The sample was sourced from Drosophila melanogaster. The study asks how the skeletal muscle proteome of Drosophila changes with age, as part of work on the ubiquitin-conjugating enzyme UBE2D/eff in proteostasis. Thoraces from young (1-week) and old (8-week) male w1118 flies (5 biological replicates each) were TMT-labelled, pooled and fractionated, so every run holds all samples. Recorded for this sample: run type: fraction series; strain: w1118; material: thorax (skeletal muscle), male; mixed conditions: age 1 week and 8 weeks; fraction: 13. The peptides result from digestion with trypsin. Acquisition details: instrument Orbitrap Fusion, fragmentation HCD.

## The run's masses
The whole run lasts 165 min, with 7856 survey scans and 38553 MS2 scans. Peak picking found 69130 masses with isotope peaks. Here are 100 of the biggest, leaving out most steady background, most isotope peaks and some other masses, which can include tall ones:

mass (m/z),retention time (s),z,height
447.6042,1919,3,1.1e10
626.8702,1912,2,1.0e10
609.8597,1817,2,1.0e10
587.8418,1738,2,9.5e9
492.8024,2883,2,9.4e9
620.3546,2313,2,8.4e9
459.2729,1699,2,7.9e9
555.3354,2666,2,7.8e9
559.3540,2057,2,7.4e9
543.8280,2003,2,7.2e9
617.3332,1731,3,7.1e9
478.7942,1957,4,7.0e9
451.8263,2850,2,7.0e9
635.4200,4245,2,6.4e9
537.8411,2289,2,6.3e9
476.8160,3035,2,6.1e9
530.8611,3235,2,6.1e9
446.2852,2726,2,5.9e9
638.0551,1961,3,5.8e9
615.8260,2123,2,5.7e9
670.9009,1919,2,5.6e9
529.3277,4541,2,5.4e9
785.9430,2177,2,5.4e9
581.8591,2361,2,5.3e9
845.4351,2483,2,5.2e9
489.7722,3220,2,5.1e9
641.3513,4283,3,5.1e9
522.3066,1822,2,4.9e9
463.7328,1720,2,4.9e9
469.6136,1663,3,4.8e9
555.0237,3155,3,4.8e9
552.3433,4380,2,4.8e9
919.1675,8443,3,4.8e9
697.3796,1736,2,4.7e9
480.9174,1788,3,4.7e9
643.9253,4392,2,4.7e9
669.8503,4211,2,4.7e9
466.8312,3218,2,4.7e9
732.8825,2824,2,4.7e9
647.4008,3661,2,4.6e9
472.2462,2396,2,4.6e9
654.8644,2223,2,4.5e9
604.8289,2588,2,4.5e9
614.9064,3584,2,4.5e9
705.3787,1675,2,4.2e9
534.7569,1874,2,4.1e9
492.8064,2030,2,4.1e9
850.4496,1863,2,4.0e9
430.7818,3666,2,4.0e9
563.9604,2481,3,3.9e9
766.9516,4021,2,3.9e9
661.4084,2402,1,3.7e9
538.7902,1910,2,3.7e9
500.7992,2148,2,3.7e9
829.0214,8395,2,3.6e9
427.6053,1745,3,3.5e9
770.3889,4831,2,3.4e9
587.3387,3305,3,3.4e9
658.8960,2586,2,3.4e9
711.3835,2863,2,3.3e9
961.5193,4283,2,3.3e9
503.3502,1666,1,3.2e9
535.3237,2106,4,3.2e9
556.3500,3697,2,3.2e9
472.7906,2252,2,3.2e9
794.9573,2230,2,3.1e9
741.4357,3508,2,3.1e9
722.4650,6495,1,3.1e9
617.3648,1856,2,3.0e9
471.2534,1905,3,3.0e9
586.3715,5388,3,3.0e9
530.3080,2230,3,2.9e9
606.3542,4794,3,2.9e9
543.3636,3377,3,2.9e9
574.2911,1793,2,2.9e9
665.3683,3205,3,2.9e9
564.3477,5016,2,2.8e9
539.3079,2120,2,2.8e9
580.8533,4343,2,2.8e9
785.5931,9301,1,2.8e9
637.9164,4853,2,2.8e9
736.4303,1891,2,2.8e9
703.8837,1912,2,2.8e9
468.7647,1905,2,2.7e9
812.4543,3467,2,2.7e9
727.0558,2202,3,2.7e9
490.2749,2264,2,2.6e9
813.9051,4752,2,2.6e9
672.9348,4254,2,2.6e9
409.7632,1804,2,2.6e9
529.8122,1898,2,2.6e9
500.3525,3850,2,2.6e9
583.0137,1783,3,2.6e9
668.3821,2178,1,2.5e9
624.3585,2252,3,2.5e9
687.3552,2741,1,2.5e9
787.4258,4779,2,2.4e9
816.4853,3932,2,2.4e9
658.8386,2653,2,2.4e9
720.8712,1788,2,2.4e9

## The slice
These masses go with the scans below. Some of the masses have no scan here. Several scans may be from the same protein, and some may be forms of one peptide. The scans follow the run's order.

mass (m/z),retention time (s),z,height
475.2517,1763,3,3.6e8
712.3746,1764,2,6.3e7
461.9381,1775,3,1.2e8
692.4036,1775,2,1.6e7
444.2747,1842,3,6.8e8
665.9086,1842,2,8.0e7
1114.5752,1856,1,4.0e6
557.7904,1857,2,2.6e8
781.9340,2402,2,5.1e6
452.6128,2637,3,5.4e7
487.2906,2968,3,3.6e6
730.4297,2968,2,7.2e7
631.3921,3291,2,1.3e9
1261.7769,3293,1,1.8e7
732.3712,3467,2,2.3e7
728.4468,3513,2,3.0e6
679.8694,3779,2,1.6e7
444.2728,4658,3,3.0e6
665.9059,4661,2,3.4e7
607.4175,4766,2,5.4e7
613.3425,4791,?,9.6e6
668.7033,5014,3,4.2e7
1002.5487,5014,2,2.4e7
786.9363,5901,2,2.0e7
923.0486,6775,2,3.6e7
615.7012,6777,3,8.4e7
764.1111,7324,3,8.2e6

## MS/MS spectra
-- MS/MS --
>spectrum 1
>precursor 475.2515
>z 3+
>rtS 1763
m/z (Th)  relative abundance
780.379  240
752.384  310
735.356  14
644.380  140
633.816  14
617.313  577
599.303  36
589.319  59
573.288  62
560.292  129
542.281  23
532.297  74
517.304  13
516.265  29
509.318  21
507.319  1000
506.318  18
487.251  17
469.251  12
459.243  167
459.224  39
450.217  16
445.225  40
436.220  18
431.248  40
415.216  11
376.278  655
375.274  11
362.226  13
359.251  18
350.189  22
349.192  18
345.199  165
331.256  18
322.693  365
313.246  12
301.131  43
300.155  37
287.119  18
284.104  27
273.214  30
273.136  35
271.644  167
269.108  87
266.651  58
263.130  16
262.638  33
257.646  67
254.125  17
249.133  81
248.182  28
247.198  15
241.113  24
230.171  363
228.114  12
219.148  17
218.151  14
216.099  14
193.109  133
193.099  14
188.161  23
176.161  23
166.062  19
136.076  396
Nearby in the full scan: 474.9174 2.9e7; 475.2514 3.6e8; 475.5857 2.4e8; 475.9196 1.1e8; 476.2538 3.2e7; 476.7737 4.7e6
Assignment: [TMT6plex]-DNTGYHMK[TMT6plex] (prob. 99%)
From: D-2-hydroxyglutarate dehydrogenase, mitochondrial (CG3835, A0A0F6QCQ6)
Peaks accounted for: 136.08 = immonium Y | 216.10 = internal-NT | 230.17 = whole tag | 241.11 = internal-HM-28 | 269.11 = internal-HM | 273.14 = internal-YH-28 | 301.13 = internal-YH | 322.69 = y3^2 | 345.20 = b1 | 359.25 = y1-17 | 376.28 = y1 | 431.25 = a2 | 450.22 = b6-18^2 | 459.22 = b6^2 | 459.24 = b2 | 469.25 = p-18^3 | 507.32 = y2 | 532.30 = a3 | 542.28 = b3-18 | 560.29 = b3 | 589.32 = a4 | 599.30 = b4-18 | 617.31 = b4 | 644.38 = y3 | 752.38 = a5 | 780.38 = b5

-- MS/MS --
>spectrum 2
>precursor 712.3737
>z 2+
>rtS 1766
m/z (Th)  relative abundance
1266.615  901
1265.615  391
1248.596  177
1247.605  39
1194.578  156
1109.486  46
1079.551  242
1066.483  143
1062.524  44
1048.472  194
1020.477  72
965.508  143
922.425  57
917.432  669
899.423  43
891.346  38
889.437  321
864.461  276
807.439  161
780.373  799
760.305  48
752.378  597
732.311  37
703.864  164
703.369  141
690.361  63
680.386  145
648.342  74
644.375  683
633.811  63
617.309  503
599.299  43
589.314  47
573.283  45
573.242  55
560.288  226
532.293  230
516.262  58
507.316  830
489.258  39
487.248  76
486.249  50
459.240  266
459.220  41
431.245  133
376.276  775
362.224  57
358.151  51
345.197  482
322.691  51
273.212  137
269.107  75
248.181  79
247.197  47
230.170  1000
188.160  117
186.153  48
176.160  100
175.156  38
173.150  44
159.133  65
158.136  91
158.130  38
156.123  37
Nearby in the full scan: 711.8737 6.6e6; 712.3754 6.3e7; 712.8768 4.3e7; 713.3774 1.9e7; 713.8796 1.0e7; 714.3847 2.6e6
The same neutral mass as scan 1, at another charge and at about the same time. Shared peaks include scan 1's b2, b3, b4, b5, b6^2, y1, y2 and y3.
Assignment: [TMT6plex]-DNTGYHMK[TMT6plex] (prob. 99%)
From: D-2-hydroxyglutarate dehydrogenase, mitochondrial (CG3835, A0A0F6QCQ6)
Peaks accounted for: 230.17 = whole tag | 269.11 = internal-HM | 345.20 = b1 | 358.15 = internal-GYH | 376.28 = y1 | 431.25 = a2 | 459.22 = b6^2 | 459.24 = b2 | 507.32 = y2 | 532.29 = a3 | 560.29 = b3 | 589.31 = a4 | 599.30 = b4-18 | 617.31 = b4 | 644.38 = y3 | 703.37 = p-18^2 | 703.86 = p-17^2 | 752.38 = a5 | 780.37 = b5 | 807.44 = y4 | 864.46 = y5 | 889.44 = a6 | 899.42 = b6-18 | 917.43 = b6 | 965.51 = y6 | 1020.48 = a7 | 1048.47 = b7 | 1062.52 = y7-17 | 1079.55 = y7

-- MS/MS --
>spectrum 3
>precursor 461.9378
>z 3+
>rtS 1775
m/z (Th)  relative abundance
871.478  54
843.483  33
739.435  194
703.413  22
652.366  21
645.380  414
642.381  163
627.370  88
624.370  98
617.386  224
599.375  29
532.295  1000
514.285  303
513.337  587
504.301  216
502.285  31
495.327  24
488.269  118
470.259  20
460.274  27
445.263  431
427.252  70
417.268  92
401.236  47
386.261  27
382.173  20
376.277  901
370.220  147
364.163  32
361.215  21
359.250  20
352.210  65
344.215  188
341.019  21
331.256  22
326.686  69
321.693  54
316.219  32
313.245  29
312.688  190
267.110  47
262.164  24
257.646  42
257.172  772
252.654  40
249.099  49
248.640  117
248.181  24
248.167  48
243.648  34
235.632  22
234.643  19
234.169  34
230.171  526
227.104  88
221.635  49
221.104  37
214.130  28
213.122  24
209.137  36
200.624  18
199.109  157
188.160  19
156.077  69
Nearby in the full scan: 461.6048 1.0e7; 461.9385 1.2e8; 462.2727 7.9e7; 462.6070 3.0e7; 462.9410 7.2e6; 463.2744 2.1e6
Assignment: [TMT6plex]-NTSLPEHK[TMT6plex] (prob. 99%)
From: Glycerate kinase (Glyctk, Q9VQC4)
Peaks accounted for: 199.11 = internal-PE-28 | 227.10 = internal-PE | 230.17 = whole tag | 249.10 = internal-EH-18 | 257.17 = y2^2 | 267.11 = internal-EH | 312.69 = y3-18^2 | 316.22 = a1 | 321.69 = y3^2 | 344.22 = b1 | 359.25 = y1-17 | 361.22 = y4-18^2 | 364.16 = internal-PEH | 370.22 = y4^2 | 376.28 = y1 | 417.27 = a2 | 427.25 = b2-18 | 445.26 = b2 | 495.33 = y2-18 | 504.30 = a3 | 513.34 = y2 | 514.29 = b3-18 | 532.30 = b3 | 617.39 = a4 | 624.37 = y3-18 | 627.37 = b4-18 | 642.38 = y3 | 645.38 = b4 | 739.44 = y4 | 843.48 = a6 | 871.48 = b6

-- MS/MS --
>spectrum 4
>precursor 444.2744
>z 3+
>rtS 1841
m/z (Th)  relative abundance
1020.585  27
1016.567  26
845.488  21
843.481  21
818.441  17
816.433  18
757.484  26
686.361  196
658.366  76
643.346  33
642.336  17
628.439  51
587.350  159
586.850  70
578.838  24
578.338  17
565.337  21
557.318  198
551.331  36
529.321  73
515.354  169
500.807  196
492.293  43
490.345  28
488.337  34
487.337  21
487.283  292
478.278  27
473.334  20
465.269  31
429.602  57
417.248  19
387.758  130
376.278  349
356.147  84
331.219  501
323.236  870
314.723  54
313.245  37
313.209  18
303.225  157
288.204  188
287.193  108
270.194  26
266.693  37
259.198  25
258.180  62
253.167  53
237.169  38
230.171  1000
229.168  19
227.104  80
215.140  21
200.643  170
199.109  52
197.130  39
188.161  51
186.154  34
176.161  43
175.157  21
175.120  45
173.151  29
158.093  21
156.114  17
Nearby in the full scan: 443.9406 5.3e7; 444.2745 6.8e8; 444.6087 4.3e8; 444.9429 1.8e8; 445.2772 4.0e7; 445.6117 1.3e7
Assignment: [TMT6plex]-TPEEIRK[TMT6plex] (prob. 99%)
From: GEO01111p1 (SkpA, O77430)
Peaks accounted for: 199.11 = internal-PE-28 | 227.10 = internal-PE | 230.17 = whole tag | 258.18 = y2-17^2 | 266.69 = y2^2 | 270.19 = internal-IR | 303.23 = a1 | 314.72 = y3-17^2 | 323.24 = y3^2 | 331.22 = b1 | 356.15 = internal-PEE | 376.28 = y1 | 387.76 = y4^2 | 478.28 = b6^2 | 492.29 = y6-17^2 | 500.81 = y6^2 | 515.35 = y2-17 | 529.32 = a3 | 557.32 = b3 | 628.44 = y3-17 | 658.37 = a4 | 686.36 = b4 | 757.48 = y4-17

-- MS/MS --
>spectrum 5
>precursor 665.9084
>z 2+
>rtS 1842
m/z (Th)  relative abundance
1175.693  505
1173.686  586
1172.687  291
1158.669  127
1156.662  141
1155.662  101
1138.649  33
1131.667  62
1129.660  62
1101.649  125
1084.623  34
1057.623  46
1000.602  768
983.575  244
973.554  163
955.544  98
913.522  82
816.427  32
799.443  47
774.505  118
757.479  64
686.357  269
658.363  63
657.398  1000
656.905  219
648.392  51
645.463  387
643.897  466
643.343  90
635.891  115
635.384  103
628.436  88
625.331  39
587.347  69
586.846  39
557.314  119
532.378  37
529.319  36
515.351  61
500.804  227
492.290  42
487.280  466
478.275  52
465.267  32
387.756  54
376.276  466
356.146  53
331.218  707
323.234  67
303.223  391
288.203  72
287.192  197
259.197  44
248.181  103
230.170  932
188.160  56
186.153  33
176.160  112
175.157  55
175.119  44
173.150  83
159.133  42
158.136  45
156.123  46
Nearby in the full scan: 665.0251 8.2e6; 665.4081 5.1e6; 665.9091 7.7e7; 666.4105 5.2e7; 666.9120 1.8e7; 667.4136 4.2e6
Same neutral mass as scan 4, in a different charge state and at about the same time. Recurring here: scan 4's b1, b3, b4, b6^2, y1, y4^2 and y6^2.
Assignment: [TMT6plex]-TPEEIRK[TMT6plex] (prob. 95%)
From: GEO01111p1 (SkpA, O77430)
Peaks accounted for: 230.17 = whole tag | 303.22 = a1 | 331.22 = b1 | 356.15 = internal-PEE | 376.28 = y1 | 387.76 = y4^2 | 478.28 = b6^2 | 492.29 = y6-17^2 | 500.80 = y6^2 | 515.35 = y2-17 | 529.32 = a3 | 532.38 = y2 | 557.31 = b3 | 625.33 = internal-PEEIR | 628.44 = y3-17 | 645.46 = y3 | 656.91 = p-18^2 | 657.40 = p-17^2 | 658.36 = a4 | 686.36 = b4 | 757.48 = y4-17 | 774.51 = y4 | 799.44 = b5 | 955.54 = b6 | 983.58 = y6-17 | 1000.60 = y6

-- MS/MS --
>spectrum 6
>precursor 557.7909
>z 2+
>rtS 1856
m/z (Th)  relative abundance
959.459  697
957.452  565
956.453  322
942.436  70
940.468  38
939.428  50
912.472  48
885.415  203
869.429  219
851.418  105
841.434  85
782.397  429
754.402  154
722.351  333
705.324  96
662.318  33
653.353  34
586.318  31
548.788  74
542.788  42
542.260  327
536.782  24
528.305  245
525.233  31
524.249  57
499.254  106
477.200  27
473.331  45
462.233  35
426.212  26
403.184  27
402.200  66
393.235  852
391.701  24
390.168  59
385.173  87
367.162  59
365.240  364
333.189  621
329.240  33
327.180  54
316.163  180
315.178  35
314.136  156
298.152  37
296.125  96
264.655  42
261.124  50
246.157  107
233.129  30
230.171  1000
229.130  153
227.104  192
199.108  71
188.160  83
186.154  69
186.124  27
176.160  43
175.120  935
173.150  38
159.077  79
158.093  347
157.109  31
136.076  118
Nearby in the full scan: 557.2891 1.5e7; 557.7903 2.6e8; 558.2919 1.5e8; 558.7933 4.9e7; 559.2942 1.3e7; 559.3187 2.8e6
Assignment: [TMT6plex]-YYPESAR (prob. 98%)
From: LD41874p (Dmel\CG10237, Q9VIW5)
Peaks accounted for: 136.08 = immonium Y | 157.11 = y1-18 | 158.09 = y1-17 | 159.08 = internal-SA | 175.12 = y1 | 199.11 = internal-PE-28 | 227.10 = internal-PE | 229.13 = y2-17 | 230.17 = whole tag | 233.13 = internal-YP-28 | 246.16 = y2 | 261.12 = internal-YP | 296.13 = internal-PES-18 | 314.14 = internal-PES | 315.18 = y3-18 | 316.16 = y3-17 | 333.19 = y3 | 365.24 = a1 | 385.17 = internal-PESA | 390.17 = internal-YPE | 393.24 = b1 | 462.23 = y4 | 477.20 = internal-YPES | 528.31 = a2 | 542.26 = y5-17 | 548.79 = p-18^2 | 653.35 = b3 | 705.32 = y6-17 | 722.35 = y6 | 754.40 = a4 | 782.40 = b4 | 841.43 = a5 | 851.42 = b5-18 | 869.43 = b5 | 912.47 = a6 | 940.47 = b6

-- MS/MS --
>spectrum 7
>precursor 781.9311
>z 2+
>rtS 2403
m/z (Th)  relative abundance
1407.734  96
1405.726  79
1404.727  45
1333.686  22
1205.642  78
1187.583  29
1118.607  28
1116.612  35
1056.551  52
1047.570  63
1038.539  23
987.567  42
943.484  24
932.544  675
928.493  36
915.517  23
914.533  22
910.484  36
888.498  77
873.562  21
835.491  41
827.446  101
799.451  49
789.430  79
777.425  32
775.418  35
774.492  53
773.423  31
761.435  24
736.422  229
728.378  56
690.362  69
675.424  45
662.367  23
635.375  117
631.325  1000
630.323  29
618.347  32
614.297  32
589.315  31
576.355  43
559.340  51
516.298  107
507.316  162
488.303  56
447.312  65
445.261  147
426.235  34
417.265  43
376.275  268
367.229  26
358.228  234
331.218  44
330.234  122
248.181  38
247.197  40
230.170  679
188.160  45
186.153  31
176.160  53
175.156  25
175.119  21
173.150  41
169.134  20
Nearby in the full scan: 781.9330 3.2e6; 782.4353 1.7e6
Assignment: [TMT6plex]-QSADPVTQMK[TMT6plex] (prob. 99%)
From: RNA-binding Fox protein 1, isoform H (Rbfox1, M9NFQ7)
Peaks accounted for: 230.17 = whole tag | 330.23 = a1 | 358.23 = b1 | 376.28 = y1 | 417.27 = a2 | 426.24 = internal-PVTQ | 445.26 = b2 | 488.30 = a3 | 507.32 = y2 | 516.30 = b3 | 614.30 = b4-17 | 618.35 = y3-17 | 631.33 = b4 | 635.38 = y3 | 728.38 = b5 | 736.42 = y4 | 773.42 = p-17^2 | 799.45 = a6 | 827.45 = b6 | 835.49 = y5 | 910.48 = b7-18 | 914.53 = y6-18 | 915.52 = y6-17 | 928.49 = b7 | 932.54 = y6 | 1038.54 = b8-18 | 1047.57 = y7 | 1056.55 = b8 | 1118.61 = y8 | 1187.58 = b9 | 1205.64 = y9

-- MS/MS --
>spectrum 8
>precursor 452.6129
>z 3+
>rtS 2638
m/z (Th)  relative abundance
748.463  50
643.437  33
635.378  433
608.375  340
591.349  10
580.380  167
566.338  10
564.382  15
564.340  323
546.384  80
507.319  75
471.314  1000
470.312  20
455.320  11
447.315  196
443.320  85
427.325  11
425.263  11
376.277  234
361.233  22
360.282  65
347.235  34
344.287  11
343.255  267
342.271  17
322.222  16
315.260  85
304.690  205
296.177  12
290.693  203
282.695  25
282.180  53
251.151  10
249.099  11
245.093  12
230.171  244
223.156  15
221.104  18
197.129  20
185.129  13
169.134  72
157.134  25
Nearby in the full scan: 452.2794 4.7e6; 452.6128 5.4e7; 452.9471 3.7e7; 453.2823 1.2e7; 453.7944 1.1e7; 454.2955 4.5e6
Assignment: [TMT6plex]-IHQAGLMK[TMT6plex] (prob. 40%)
From: Ionotropic receptor 20a (Ir20a, Q9VRI8), if the peptide is right
Peaks accounted for: 230.17 = whole tag | 296.18 = b3-17^2 | 304.69 = b3^2 | 315.26 = a1 | 343.26 = b1 | 376.28 = y1 | 425.26 = b6^2 | 507.32 = y2 | 580.38 = a3 | 591.35 = b3-17 | 608.38 = b3 | 748.46 = y5

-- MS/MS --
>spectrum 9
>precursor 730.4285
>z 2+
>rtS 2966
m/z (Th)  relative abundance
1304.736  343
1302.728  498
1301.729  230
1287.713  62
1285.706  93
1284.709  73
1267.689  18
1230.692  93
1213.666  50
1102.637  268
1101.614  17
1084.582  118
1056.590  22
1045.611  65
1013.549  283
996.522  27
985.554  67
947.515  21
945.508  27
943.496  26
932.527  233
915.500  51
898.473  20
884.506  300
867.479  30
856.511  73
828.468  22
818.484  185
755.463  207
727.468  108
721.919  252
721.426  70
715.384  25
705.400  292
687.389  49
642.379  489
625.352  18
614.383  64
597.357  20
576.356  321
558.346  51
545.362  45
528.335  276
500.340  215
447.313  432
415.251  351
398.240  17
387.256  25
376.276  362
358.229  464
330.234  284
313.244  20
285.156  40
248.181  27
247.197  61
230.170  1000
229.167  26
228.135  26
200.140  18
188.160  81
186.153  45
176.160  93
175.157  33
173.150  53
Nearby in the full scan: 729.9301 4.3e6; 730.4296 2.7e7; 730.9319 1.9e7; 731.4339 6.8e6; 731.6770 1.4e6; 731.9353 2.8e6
Assignment: [TMT6plex]-QGLNLEEAK[TMT6plex] (prob. 99%)
From: RE21427p (CG32195-RA, C7LAD5)
Peaks accounted for: 200.14 = internal-LN-28 | 228.14 = internal-LN | 230.17 = whole tag | 285.16 = internal-GLN | 330.23 = a1 | 358.23 = b1 | 376.28 = y1 | 387.26 = a2 | 398.24 = internal-GLNL | 415.25 = b2 | 447.31 = y2 | 500.34 = a3 | 528.34 = b3 | 558.35 = y3-18 | 576.36 = y3 | 614.38 = a4 | 625.35 = b4-17 | 642.38 = b4 | 687.39 = y4-18 | 705.40 = y4 | 721.43 = p-18^2 | 721.92 = p-17^2 | 727.47 = a5 | 755.46 = b5 | 818.48 = y5 | 856.51 = a6 | 867.48 = b6-17 | 884.51 = b6 | 915.50 = y6-17 | 932.53 = y6 | 985.55 = a7 | 996.52 = b7-17 | 1013.55 = b7 | 1045.61 = y7 | 1056.59 = a8 | 1084.58 = b8 | 1102.64 = y8

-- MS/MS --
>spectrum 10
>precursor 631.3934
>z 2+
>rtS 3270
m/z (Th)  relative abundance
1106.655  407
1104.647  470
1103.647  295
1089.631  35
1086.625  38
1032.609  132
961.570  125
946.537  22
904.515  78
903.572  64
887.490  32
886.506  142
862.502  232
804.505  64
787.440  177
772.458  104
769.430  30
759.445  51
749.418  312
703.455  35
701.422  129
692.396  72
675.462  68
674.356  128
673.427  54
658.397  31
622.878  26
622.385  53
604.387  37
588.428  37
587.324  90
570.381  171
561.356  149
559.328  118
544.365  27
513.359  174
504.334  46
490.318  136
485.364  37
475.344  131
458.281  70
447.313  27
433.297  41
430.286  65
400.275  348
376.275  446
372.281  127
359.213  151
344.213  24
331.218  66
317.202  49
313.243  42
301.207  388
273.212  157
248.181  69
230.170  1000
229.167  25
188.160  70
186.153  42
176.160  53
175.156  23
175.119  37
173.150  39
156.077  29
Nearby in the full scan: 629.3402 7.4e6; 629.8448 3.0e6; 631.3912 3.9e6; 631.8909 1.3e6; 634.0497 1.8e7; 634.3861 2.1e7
Assignment: [TMT6plex]-AVLGMANK[TMT6plex] (prob. 90%)
From: Glycerate kinase (Glyctk, Q9VQC4)
Peaks accounted for: 230.17 = whole tag | 273.21 = a1 | 301.21 = b1 | 372.28 = a2 | 376.28 = y1 | 400.28 = b2 | 485.36 = a3 | 490.32 = y2 | 513.36 = b3 | 561.36 = y3 | 570.38 = b4 | 622.39 = p-18^2 | 622.88 = p-17^2 | 673.43 = a5 | 692.40 = y4 | 701.42 = b5 | 749.42 = y5 | 772.46 = b6 | 862.50 = y6 | 886.51 = b7 | 961.57 = y7
Likely also present: [TMT6plex]-SLEVEVK[TMT6plex]/2 at m/z 631.39, with 430.29 = b2 | 475.34 = y2 | 559.33 = b3 | 604.39 = y3 | 658.40 = b4 | 703.46 = y4 | 787.44 = b5

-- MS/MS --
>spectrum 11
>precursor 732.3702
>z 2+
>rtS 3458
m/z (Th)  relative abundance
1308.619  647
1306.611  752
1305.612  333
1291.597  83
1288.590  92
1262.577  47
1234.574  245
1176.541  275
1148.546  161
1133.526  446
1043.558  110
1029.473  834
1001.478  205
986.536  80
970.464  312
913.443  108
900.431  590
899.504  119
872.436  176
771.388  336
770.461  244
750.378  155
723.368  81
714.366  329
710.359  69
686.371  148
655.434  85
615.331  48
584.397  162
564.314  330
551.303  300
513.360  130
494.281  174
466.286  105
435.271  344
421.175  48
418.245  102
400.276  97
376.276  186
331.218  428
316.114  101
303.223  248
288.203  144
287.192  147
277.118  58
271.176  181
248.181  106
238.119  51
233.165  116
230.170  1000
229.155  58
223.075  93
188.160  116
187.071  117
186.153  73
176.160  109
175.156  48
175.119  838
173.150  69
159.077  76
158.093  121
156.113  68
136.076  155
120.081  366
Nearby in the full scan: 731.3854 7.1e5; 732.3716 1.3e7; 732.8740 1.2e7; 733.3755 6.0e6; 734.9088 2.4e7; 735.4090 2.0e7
Assignment: [TMT6plex]-TYGYGEEFIR (prob. 99%)
From: Carboxypeptidase (CG7647, Q9VJN0)
Peaks accounted for: 120.08 = immonium F | 136.08 = immonium Y | 158.09 = y1-17 | 159.08 = internal-GE-28 | 175.12 = y1 | 187.07 = internal-GE | 230.17 = whole tag | 271.18 = y2-17 | 277.12 = internal-EF | 288.20 = y2 | 303.22 = a1 | 316.11 = internal-GEE | 331.22 = b1 | 418.25 = y3-17 | 435.27 = y3 | 466.29 = a2 | 494.28 = b2 | 551.30 = b3 | 564.31 = y4 | 686.37 = a4 | 714.37 = b4 | 723.37 = p-18^2 | 750.38 = y6 | 771.39 = b5 | 872.44 = a6 | 900.43 = b6 | 913.44 = y7 | 970.46 = y8 | 1001.48 = a7 | 1029.47 = b7 | 1133.53 = y9 | 1148.55 = a8 | 1176.54 = b8

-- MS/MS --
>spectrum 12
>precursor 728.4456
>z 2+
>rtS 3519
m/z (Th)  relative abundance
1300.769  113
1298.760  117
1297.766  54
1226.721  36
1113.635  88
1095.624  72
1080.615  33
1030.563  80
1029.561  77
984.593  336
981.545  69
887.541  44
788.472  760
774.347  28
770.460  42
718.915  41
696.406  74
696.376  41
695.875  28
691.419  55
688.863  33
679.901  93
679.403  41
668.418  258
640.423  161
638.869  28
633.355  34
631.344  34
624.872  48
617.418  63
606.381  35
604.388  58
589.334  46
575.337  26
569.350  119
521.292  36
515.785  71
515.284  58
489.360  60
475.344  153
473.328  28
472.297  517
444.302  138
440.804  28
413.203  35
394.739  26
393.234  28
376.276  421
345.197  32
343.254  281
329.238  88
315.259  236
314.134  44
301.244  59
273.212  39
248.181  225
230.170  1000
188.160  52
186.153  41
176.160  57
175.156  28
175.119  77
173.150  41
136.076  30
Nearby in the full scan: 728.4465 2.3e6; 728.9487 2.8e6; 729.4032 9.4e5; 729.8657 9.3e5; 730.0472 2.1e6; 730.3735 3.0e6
Assignment: [TMT6plex]-IEPVPSEVK[TMT6plex] (prob. 99%)
From: E3 ubiquitin-protein ligase msl-2 (msl-2, P50534)
Peaks accounted for: 230.17 = whole tag | 314.13 = internal-PSE | 315.26 = a1 | 343.25 = b1 | 376.28 = y1 | 394.74 = y5^2 | 413.20 = internal-VPSE | 444.30 = a2 | 472.30 = b2 | 475.34 = y2 | 569.35 = b3 | 604.39 = y3 | 640.42 = a4 | 668.42 = b4 | 691.42 = y4 | 770.46 = y5-18 | 788.47 = y5 | 887.54 = y6 | 981.55 = b7 | 984.59 = y7 | 1080.62 = b8 | 1095.62 = y8-18 | 1113.64 = y8

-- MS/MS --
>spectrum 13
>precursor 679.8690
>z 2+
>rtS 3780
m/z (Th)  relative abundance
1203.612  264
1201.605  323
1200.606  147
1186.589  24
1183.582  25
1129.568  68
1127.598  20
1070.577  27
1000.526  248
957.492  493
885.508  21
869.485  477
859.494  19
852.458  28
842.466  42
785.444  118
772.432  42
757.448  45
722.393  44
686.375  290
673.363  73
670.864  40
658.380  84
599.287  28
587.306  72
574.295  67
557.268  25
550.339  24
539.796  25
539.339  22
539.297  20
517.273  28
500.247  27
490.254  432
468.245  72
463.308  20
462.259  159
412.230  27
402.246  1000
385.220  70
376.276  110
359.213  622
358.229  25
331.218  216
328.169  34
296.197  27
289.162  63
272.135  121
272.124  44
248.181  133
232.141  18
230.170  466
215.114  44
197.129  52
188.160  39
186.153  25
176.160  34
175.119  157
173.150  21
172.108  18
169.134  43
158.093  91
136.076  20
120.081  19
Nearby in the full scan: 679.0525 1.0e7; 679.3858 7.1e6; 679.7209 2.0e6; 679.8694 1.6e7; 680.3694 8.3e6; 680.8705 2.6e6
Assignment: [TMT6plex]-EMPVVGDIGGR (prob. 99%)
From: RE74144p (Jon65Aiv, Q8SYB5)
Peaks accounted for: 158.09 = y1-17 | 169.13 = internal-PV-28 | 175.12 = y1 | 197.13 = internal-PV | 215.11 = y2-17 | 230.17 = whole tag | 232.14 = y2 | 272.12 = internal-VGD | 272.14 = y3-17 | 289.16 = y3 | 296.20 = internal-PVV | 328.17 = internal-MPV | 331.22 = a1 | 359.21 = b1 | 385.22 = y4-17 | 402.25 = y4 | 462.26 = a2 | 468.25 = internal-PVVGD | 490.25 = b2 | 500.25 = y5-17 | 517.27 = y5 | 557.27 = y6-17 | 574.30 = y6 | 587.31 = b3 | 658.38 = a4 | 670.86 = p-18^2 | 673.36 = y7 | 686.38 = b4 | 757.45 = a5 | 772.43 = y8 | 785.44 = b5 | 842.47 = b6 | 852.46 = y9-17 | 869.49 = y9 | 957.49 = b7 | 1000.53 = y10 | 1070.58 = b8 | 1127.60 = b9

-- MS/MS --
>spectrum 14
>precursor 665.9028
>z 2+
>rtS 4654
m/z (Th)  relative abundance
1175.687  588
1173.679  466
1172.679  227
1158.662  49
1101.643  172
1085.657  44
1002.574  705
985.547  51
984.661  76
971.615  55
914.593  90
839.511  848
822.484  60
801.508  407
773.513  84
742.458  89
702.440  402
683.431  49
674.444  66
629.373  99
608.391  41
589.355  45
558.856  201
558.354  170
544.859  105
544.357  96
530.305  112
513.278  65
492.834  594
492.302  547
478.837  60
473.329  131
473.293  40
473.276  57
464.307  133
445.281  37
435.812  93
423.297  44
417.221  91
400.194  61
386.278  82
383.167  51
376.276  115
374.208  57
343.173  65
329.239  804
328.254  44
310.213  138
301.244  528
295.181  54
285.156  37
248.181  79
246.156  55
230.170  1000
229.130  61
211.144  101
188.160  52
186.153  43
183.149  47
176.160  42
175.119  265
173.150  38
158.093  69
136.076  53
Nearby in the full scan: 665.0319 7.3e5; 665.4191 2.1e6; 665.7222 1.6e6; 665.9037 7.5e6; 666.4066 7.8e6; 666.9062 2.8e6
Assignment: [TMT6plex]-VYPLVIGNAR (prob. 90%)
From: Probable cytochrome P450 12a5, mitochondrial (Cyp12a5, Q9VE01)
Peaks accounted for: 136.08 = immonium Y | 158.09 = y1-17 | 175.12 = y1 | 183.15 = internal-PL-28 | 211.14 = internal-PL | 229.13 = y2-17 | 230.17 = whole tag | 246.16 = y2 | 285.16 = internal-IGN | 301.24 = a1 | 310.21 = internal-PLV | 329.24 = b1 | 343.17 = y3-17 | 374.21 = internal-YPL | 400.19 = y4-17 | 417.22 = y4 | 423.30 = internal-PLVI | 464.31 = a2 | 473.28 = internal-YPLV | 492.30 = b2 | 513.28 = y5-17 | 530.31 = y5 | 589.36 = b3 | 629.37 = y6 | 674.44 = a4 | 702.44 = b4 | 742.46 = y7 | 773.51 = a5 | 801.51 = b5 | 822.48 = y8-17 | 839.51 = y8 | 914.59 = b6 | 971.62 = b7 | 985.55 = y9-17 | 1002.57 = y9 | 1085.66 = b8

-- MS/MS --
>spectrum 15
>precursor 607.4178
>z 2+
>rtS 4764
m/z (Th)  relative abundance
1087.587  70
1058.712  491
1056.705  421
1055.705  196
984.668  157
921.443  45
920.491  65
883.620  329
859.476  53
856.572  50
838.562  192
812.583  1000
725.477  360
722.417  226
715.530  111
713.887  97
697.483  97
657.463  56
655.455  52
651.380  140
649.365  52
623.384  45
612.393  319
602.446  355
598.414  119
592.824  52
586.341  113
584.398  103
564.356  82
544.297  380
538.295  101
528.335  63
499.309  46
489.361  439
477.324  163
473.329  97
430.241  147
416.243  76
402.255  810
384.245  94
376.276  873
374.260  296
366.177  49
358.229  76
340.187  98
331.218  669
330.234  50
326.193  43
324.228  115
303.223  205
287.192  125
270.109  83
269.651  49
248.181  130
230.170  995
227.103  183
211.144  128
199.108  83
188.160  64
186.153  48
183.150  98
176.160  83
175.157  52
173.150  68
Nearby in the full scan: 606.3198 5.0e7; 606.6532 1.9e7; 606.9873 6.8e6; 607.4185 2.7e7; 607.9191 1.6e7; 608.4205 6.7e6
Assignment: unknown

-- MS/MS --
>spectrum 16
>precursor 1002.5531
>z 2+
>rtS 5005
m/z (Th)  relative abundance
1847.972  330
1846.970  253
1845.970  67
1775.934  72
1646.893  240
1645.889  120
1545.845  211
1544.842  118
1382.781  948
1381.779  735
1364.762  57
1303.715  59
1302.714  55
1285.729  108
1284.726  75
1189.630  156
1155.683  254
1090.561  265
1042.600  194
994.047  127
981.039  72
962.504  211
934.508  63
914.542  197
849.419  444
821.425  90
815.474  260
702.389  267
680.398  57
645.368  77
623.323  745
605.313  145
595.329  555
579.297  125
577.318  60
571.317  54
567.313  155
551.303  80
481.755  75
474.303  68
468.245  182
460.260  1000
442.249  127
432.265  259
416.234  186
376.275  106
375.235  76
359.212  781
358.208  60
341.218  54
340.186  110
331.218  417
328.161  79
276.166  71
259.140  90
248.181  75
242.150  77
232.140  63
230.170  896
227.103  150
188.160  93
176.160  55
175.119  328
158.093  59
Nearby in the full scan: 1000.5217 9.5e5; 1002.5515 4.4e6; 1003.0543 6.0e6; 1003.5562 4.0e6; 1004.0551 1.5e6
Assignment: [TMT6plex]-ETYPELQVIGGNVVTR (prob. 99%)
From: Inosine-5'-monophosphate dehydrogenase (ras, Q07152)
Peaks accounted for: 158.09 = y1-17 | 175.12 = y1 | 227.10 = internal-PE | 230.17 = whole tag | 242.15 = internal-LQ | 259.14 = y2-17 | 276.17 = y2 | 328.16 = internal-GGNV | 331.22 = a1 | 340.19 = internal-PEL | 341.22 = internal-LQV | 358.21 = y3-17 | 359.21 = b1 | 375.24 = y3 | 432.27 = a2 | 442.25 = b2-18 | 460.26 = b2 | 468.25 = internal-PELQ | 474.30 = y4 | 567.31 = internal-PELQV | 571.32 = y5-17 | 595.33 = a3 | 605.31 = b3-18 | 623.32 = b3 | 645.37 = y6 | 680.40 = internal-PELQVI | 702.39 = y7 | 815.47 = y8 | 821.43 = a5 | 849.42 = b5 | 914.54 = y9 | 934.51 = a6 | 962.50 = b6 | 994.05 = p-17^2 | 1042.60 = y10 | 1090.56 = b7 | 1155.68 = y11 | 1189.63 = b8 | 1284.73 = y12 | 1285.73 = y12 iso1 | 1302.71 = b9 | 1303.72 = b9 iso1 | 1364.76 = y13-17 | 1381.78 = y13 | 1382.78 = y13 iso1 | 1544.84 = y14 | 1545.85 = y14 iso1 | 1645.89 = y15

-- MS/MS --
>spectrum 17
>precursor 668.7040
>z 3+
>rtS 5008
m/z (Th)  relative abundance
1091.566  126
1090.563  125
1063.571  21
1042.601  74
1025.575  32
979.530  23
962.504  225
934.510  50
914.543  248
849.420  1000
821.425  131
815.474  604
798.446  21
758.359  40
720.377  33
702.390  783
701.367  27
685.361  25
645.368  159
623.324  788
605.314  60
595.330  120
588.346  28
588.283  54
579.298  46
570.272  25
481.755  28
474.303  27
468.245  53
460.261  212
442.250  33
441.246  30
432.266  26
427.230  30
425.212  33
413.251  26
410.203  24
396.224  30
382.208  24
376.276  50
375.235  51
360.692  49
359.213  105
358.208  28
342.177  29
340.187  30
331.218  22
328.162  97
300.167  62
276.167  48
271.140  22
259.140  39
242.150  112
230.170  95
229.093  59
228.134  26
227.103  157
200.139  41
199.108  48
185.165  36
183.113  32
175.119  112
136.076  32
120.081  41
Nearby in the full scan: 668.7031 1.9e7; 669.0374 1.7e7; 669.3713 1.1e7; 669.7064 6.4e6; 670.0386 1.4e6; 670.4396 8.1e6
The same neutral mass as scan 16, in a different charge state and at about the same time. Shared peaks include that scan's y2, y3, y4, y6, y7, y8, y9 and y10.
Assignment: [TMT6plex]-ETYPELQVIGGNVVTR (prob. 99%)
From: Inosine-5'-monophosphate dehydrogenase (ras, Q07152)
Peaks accounted for: 136.08 = immonium Y | 175.12 = y1 | 199.11 = internal-PE-28 | 200.14 = internal-QV-28 | 227.10 = internal-PE | 228.13 = internal-QV | 229.09 = internal-GGN | 230.17 = whole tag | 242.15 = internal-LQ | 259.14 = y2-17 | 271.14 = internal-GNV | 276.17 = y2 | 328.16 = internal-GGNV | 331.22 = a1 | 340.19 = internal-PEL | 342.18 = internal-IGGN | 358.21 = y3-17 | 359.21 = b1 | 375.24 = y3 | 432.27 = a2 | 442.25 = b2-18 | 460.26 = b2 | 468.25 = internal-PELQ | 474.30 = y4 | 588.35 = y5 | 595.33 = a3 | 605.31 = b3-18 | 623.32 = b3 | 645.37 = y6 | 685.36 = y7-17 | 702.39 = y7 | 720.38 = b4 | 798.45 = y8-17 | 815.47 = y8 | 821.43 = a5 | 849.42 = b5 | 914.54 = y9 | 934.51 = a6 | 962.50 = b6 | 1025.58 = y10-17 | 1042.60 = y10 | 1090.56 = b7 | 1091.57 = b7 iso1

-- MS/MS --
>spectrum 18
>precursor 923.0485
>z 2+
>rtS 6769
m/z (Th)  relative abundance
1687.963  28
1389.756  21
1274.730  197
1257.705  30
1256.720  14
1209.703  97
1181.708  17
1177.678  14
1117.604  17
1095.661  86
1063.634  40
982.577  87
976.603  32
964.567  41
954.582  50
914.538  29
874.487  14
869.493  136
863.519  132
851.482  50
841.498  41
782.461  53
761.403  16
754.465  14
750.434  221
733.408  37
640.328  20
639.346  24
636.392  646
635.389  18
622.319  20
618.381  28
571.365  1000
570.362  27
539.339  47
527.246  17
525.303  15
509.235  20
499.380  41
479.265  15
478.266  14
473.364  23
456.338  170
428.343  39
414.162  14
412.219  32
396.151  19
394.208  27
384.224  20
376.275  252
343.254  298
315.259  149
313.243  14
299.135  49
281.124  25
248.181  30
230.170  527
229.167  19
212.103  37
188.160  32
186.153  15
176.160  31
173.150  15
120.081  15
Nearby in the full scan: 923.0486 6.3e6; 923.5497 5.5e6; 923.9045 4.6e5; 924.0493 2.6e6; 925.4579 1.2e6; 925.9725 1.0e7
Assignment: [TMT6plex]-LLDPNSILNPYK[TMT6plex] (prob. 99%)
From: D-2-hydroxyglutarate dehydrogenase, mitochondrial (CG3835, A0A0F6QCQ6)
Peaks accounted for: 212.10 = internal-PN | 230.17 = whole tag | 281.12 = internal-PNS-18 | 299.14 = internal-PNS | 315.26 = a1 | 343.25 = b1 | 376.28 = y1 | 412.22 = internal-PNSI | 414.16 = internal-DPNS | 428.34 = a2 | 456.34 = b2 | 525.30 = internal-PNSIL | 539.34 = y2 | 571.37 = b3 | 618.38 = y3-18 | 636.39 = y3 | 639.35 = internal-PNSILN | 733.41 = y4-17 | 750.43 = y4 | 754.47 = a5 | 782.46 = b5 | 841.50 = a6 | 851.48 = b6-18 | 863.52 = y5 | 869.49 = b6 | 914.54 = p-17^2 | 954.58 = a7 | 964.57 = b7-18 | 976.60 = y6 | 982.58 = b7 | 1063.63 = y7 | 1095.66 = b8 | 1177.68 = y8 | 1181.71 = a9 | 1209.70 = b9 | 1256.72 = y9-18 | 1257.71 = y9-17 | 1274.73 = y9 | 1389.76 = y10

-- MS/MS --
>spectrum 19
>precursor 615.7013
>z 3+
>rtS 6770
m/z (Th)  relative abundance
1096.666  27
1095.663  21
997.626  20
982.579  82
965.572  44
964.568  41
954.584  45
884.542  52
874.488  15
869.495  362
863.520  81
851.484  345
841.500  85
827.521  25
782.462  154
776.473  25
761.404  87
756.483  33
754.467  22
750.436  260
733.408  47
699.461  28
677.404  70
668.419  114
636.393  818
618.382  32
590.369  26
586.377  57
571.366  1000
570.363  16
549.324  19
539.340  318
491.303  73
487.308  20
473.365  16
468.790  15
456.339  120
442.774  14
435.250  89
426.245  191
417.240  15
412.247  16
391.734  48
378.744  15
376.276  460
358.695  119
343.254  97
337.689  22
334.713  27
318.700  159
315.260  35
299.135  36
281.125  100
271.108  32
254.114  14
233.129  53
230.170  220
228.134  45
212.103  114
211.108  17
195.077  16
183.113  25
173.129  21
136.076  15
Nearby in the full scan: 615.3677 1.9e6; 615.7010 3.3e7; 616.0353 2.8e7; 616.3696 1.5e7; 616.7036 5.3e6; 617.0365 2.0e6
Same neutral mass as scan 18, at another charge and at about the same time. Shared peaks include scan 18's b6, b7, b8, y1, y2, y3, y4 and y5.
Assignment: [TMT6plex]-LLDPNSILNPYK[TMT6plex] (prob. 99%)
From: D-2-hydroxyglutarate dehydrogenase, mitochondrial (CG3835, A0A0F6QCQ6)
Peaks accounted for: 136.08 = immonium Y | 212.10 = internal-PN | 228.13 = internal-LN | 230.17 = whole tag | 281.13 = internal-PNS-18 | 299.14 = internal-PNS | 315.26 = a1 | 318.70 = y3^2 | 343.25 = b1 | 376.28 = y1 | 456.34 = b2 | 539.34 = y2 | 571.37 = b3 | 618.38 = y3-18 | 636.39 = y3 | 668.42 = b4 | 733.41 = y4-17 | 750.44 = y4 | 754.47 = a5 | 782.46 = b5 | 841.50 = a6 | 851.48 = b6-18 | 863.52 = y5 | 869.50 = b6 | 954.58 = a7 | 964.57 = b7-18 | 965.57 = b7-18 iso1 | 982.58 = b7 | 1095.66 = b8 | 1096.67 = b8 iso1

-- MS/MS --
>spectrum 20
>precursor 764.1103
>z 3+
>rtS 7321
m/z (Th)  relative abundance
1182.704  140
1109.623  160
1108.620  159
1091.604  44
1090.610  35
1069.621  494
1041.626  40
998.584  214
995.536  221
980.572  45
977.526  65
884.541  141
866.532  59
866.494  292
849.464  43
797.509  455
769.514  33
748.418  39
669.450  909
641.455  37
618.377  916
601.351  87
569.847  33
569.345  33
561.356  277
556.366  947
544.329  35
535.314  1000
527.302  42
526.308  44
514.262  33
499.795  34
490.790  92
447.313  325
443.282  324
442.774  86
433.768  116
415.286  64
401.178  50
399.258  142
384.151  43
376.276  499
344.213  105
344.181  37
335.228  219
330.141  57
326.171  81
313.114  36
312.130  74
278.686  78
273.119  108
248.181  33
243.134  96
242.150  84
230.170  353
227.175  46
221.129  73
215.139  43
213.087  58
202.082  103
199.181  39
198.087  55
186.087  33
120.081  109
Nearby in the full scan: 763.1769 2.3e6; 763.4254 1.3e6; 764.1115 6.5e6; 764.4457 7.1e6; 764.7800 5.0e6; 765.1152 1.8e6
Assignment: [TMT6plex]-NVLIQSNAILETFGNAK[TMT6plex] (prob. 99%)
From: Unconventional myosin ID (Myo31DF, Q23978)
Peaks accounted for: 120.08 = immonium F | 186.09 = internal-NA | 199.18 = internal-LI-28 | 202.08 = internal-SN | 215.14 = internal-LE-28 | 227.18 = internal-LI | 230.17 = whole tag | 242.15 = internal-IQ | 243.13 = internal-LE | 273.12 = internal-SNA | 312.13 = internal-QSN-18 | 326.17 = internal-LET-18 | 330.14 = internal-QSN | 344.18 = internal-LET | 344.21 = b1 | 376.28 = y1 | 401.18 = internal-QSNA | 415.29 = a2 | 443.28 = b2 | 447.31 = y2 | 544.33 = y3-17 | 556.37 = b3 | 561.36 = y3 | 601.35 = y4-17 | 618.38 = y4 | 641.46 = a4 | 669.45 = b4 | 748.42 = y5-17 | 769.51 = a5 | 797.51 = b5 | 849.46 = y6-17 | 866.49 = y6 | 866.53 = b6-18 | 884.54 = b6 | 977.53 = y7-18 | 980.57 = b7-18 | 995.54 = y7 | 998.58 = b7 | 1041.63 = a8 | 1069.62 = b8 | 1090.61 = y8-18 | 1091.60 = y8-18 iso1 | 1108.62 = y8 | 1109.62 = y8 iso1 | 1182.70 = b9

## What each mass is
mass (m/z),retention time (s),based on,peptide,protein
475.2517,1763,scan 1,[TMT6plex]-DNTGYHMK[TMT6plex],"D-2-hydroxyglutarate dehydrogenase, mitochondrial (A0A0F6QCQ6)"
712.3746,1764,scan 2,[TMT6plex]-DNTGYHMK[TMT6plex],"D-2-hydroxyglutarate dehydrogenase, mitochondrial (A0A0F6QCQ6)"
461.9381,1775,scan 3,[TMT6plex]-NTSLPEHK[TMT6plex],Glyctk
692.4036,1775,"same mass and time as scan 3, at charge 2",[TMT6plex]-NTSLPEHK[TMT6plex],Glyctk
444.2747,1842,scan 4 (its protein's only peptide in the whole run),[TMT6plex]-TPEEIRK[TMT6plex],SkpA (rests on one peptide)
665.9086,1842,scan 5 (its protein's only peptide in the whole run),[TMT6plex]-TPEEIRK[TMT6plex],SkpA (rests on one peptide)
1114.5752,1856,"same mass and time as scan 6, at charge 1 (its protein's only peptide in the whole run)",[TMT6plex]-YYPESAR,LD41874p (Q9VIW5) (rests on one peptide)
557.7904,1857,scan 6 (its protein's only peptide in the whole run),[TMT6plex]-YYPESAR,LD41874p (Q9VIW5) (rests on one peptide)
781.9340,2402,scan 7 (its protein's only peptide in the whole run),[TMT6plex]-QSADPVTQMK[TMT6plex],Rbfox1 (rests on one peptide)
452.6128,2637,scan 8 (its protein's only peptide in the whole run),[TMT6plex]-IHQAGLMK[TMT6plex] (only a guess),"Ir20a, if the peptide is right (rests on one peptide)"
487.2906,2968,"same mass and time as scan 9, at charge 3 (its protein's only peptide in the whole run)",[TMT6plex]-QGLNLEEAK[TMT6plex],RE21427p (C7LAD5) (rests on one peptide)
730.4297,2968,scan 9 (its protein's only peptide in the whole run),[TMT6plex]-QGLNLEEAK[TMT6plex],RE21427p (C7LAD5) (rests on one peptide)
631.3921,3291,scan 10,[TMT6plex]-AVLGMANK[TMT6plex],Glyctk
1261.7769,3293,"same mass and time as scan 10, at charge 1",[TMT6plex]-AVLGMANK[TMT6plex],Glyctk
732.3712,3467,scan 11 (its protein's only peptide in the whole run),[TMT6plex]-TYGYGEEFIR,Carboxypeptidase (Q9VJN0) (rests on one peptide)
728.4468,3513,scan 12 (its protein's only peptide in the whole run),[TMT6plex]-IEPVPSEVK[TMT6plex],msl-2 (rests on one peptide)
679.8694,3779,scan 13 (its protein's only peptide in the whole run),[TMT6plex]-EMPVVGDIGGR,Jon65Aiv (rests on one peptide)
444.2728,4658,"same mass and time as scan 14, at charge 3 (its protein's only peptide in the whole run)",[TMT6plex]-VYPLVIGNAR,Cyp12a5 (rests on one peptide)
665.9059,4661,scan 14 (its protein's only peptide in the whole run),[TMT6plex]-VYPLVIGNAR,Cyp12a5 (rests on one peptide)
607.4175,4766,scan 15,unassigned,-
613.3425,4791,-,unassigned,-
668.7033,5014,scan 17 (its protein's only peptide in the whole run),[TMT6plex]-ETYPELQVIGGNVVTR,ras (rests on one peptide)
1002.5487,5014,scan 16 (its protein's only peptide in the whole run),[TMT6plex]-ETYPELQVIGGNVVTR,ras (rests on one peptide)
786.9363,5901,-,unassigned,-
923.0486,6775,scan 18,[TMT6plex]-LLDPNSILNPYK[TMT6plex],"D-2-hydroxyglutarate dehydrogenase, mitochondrial (A0A0F6QCQ6)"
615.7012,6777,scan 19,[TMT6plex]-LLDPNSILNPYK[TMT6plex],"D-2-hydroxyglutarate dehydrogenase, mitochondrial (A0A0F6QCQ6)"
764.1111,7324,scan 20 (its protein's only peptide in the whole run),[TMT6plex]-NVLIQSNAILETFGNAK[TMT6plex],Myo31DF (rests on one peptide)

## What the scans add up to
- Scans 1, 2, 18 and 19: 2 peptides of D-2-hydroxyglutarate dehydrogenase, mitochondrial (CG3835, A0A0F6QCQ6). These scans cover residues 259-266 and 519-530 of its 533 residues.
- Scans 3 and 10: 2 peptides of Glycerate kinase (Glyctk, Q9VQC4). These scans cover residues 70-77 and 269-276 of its 487 residues.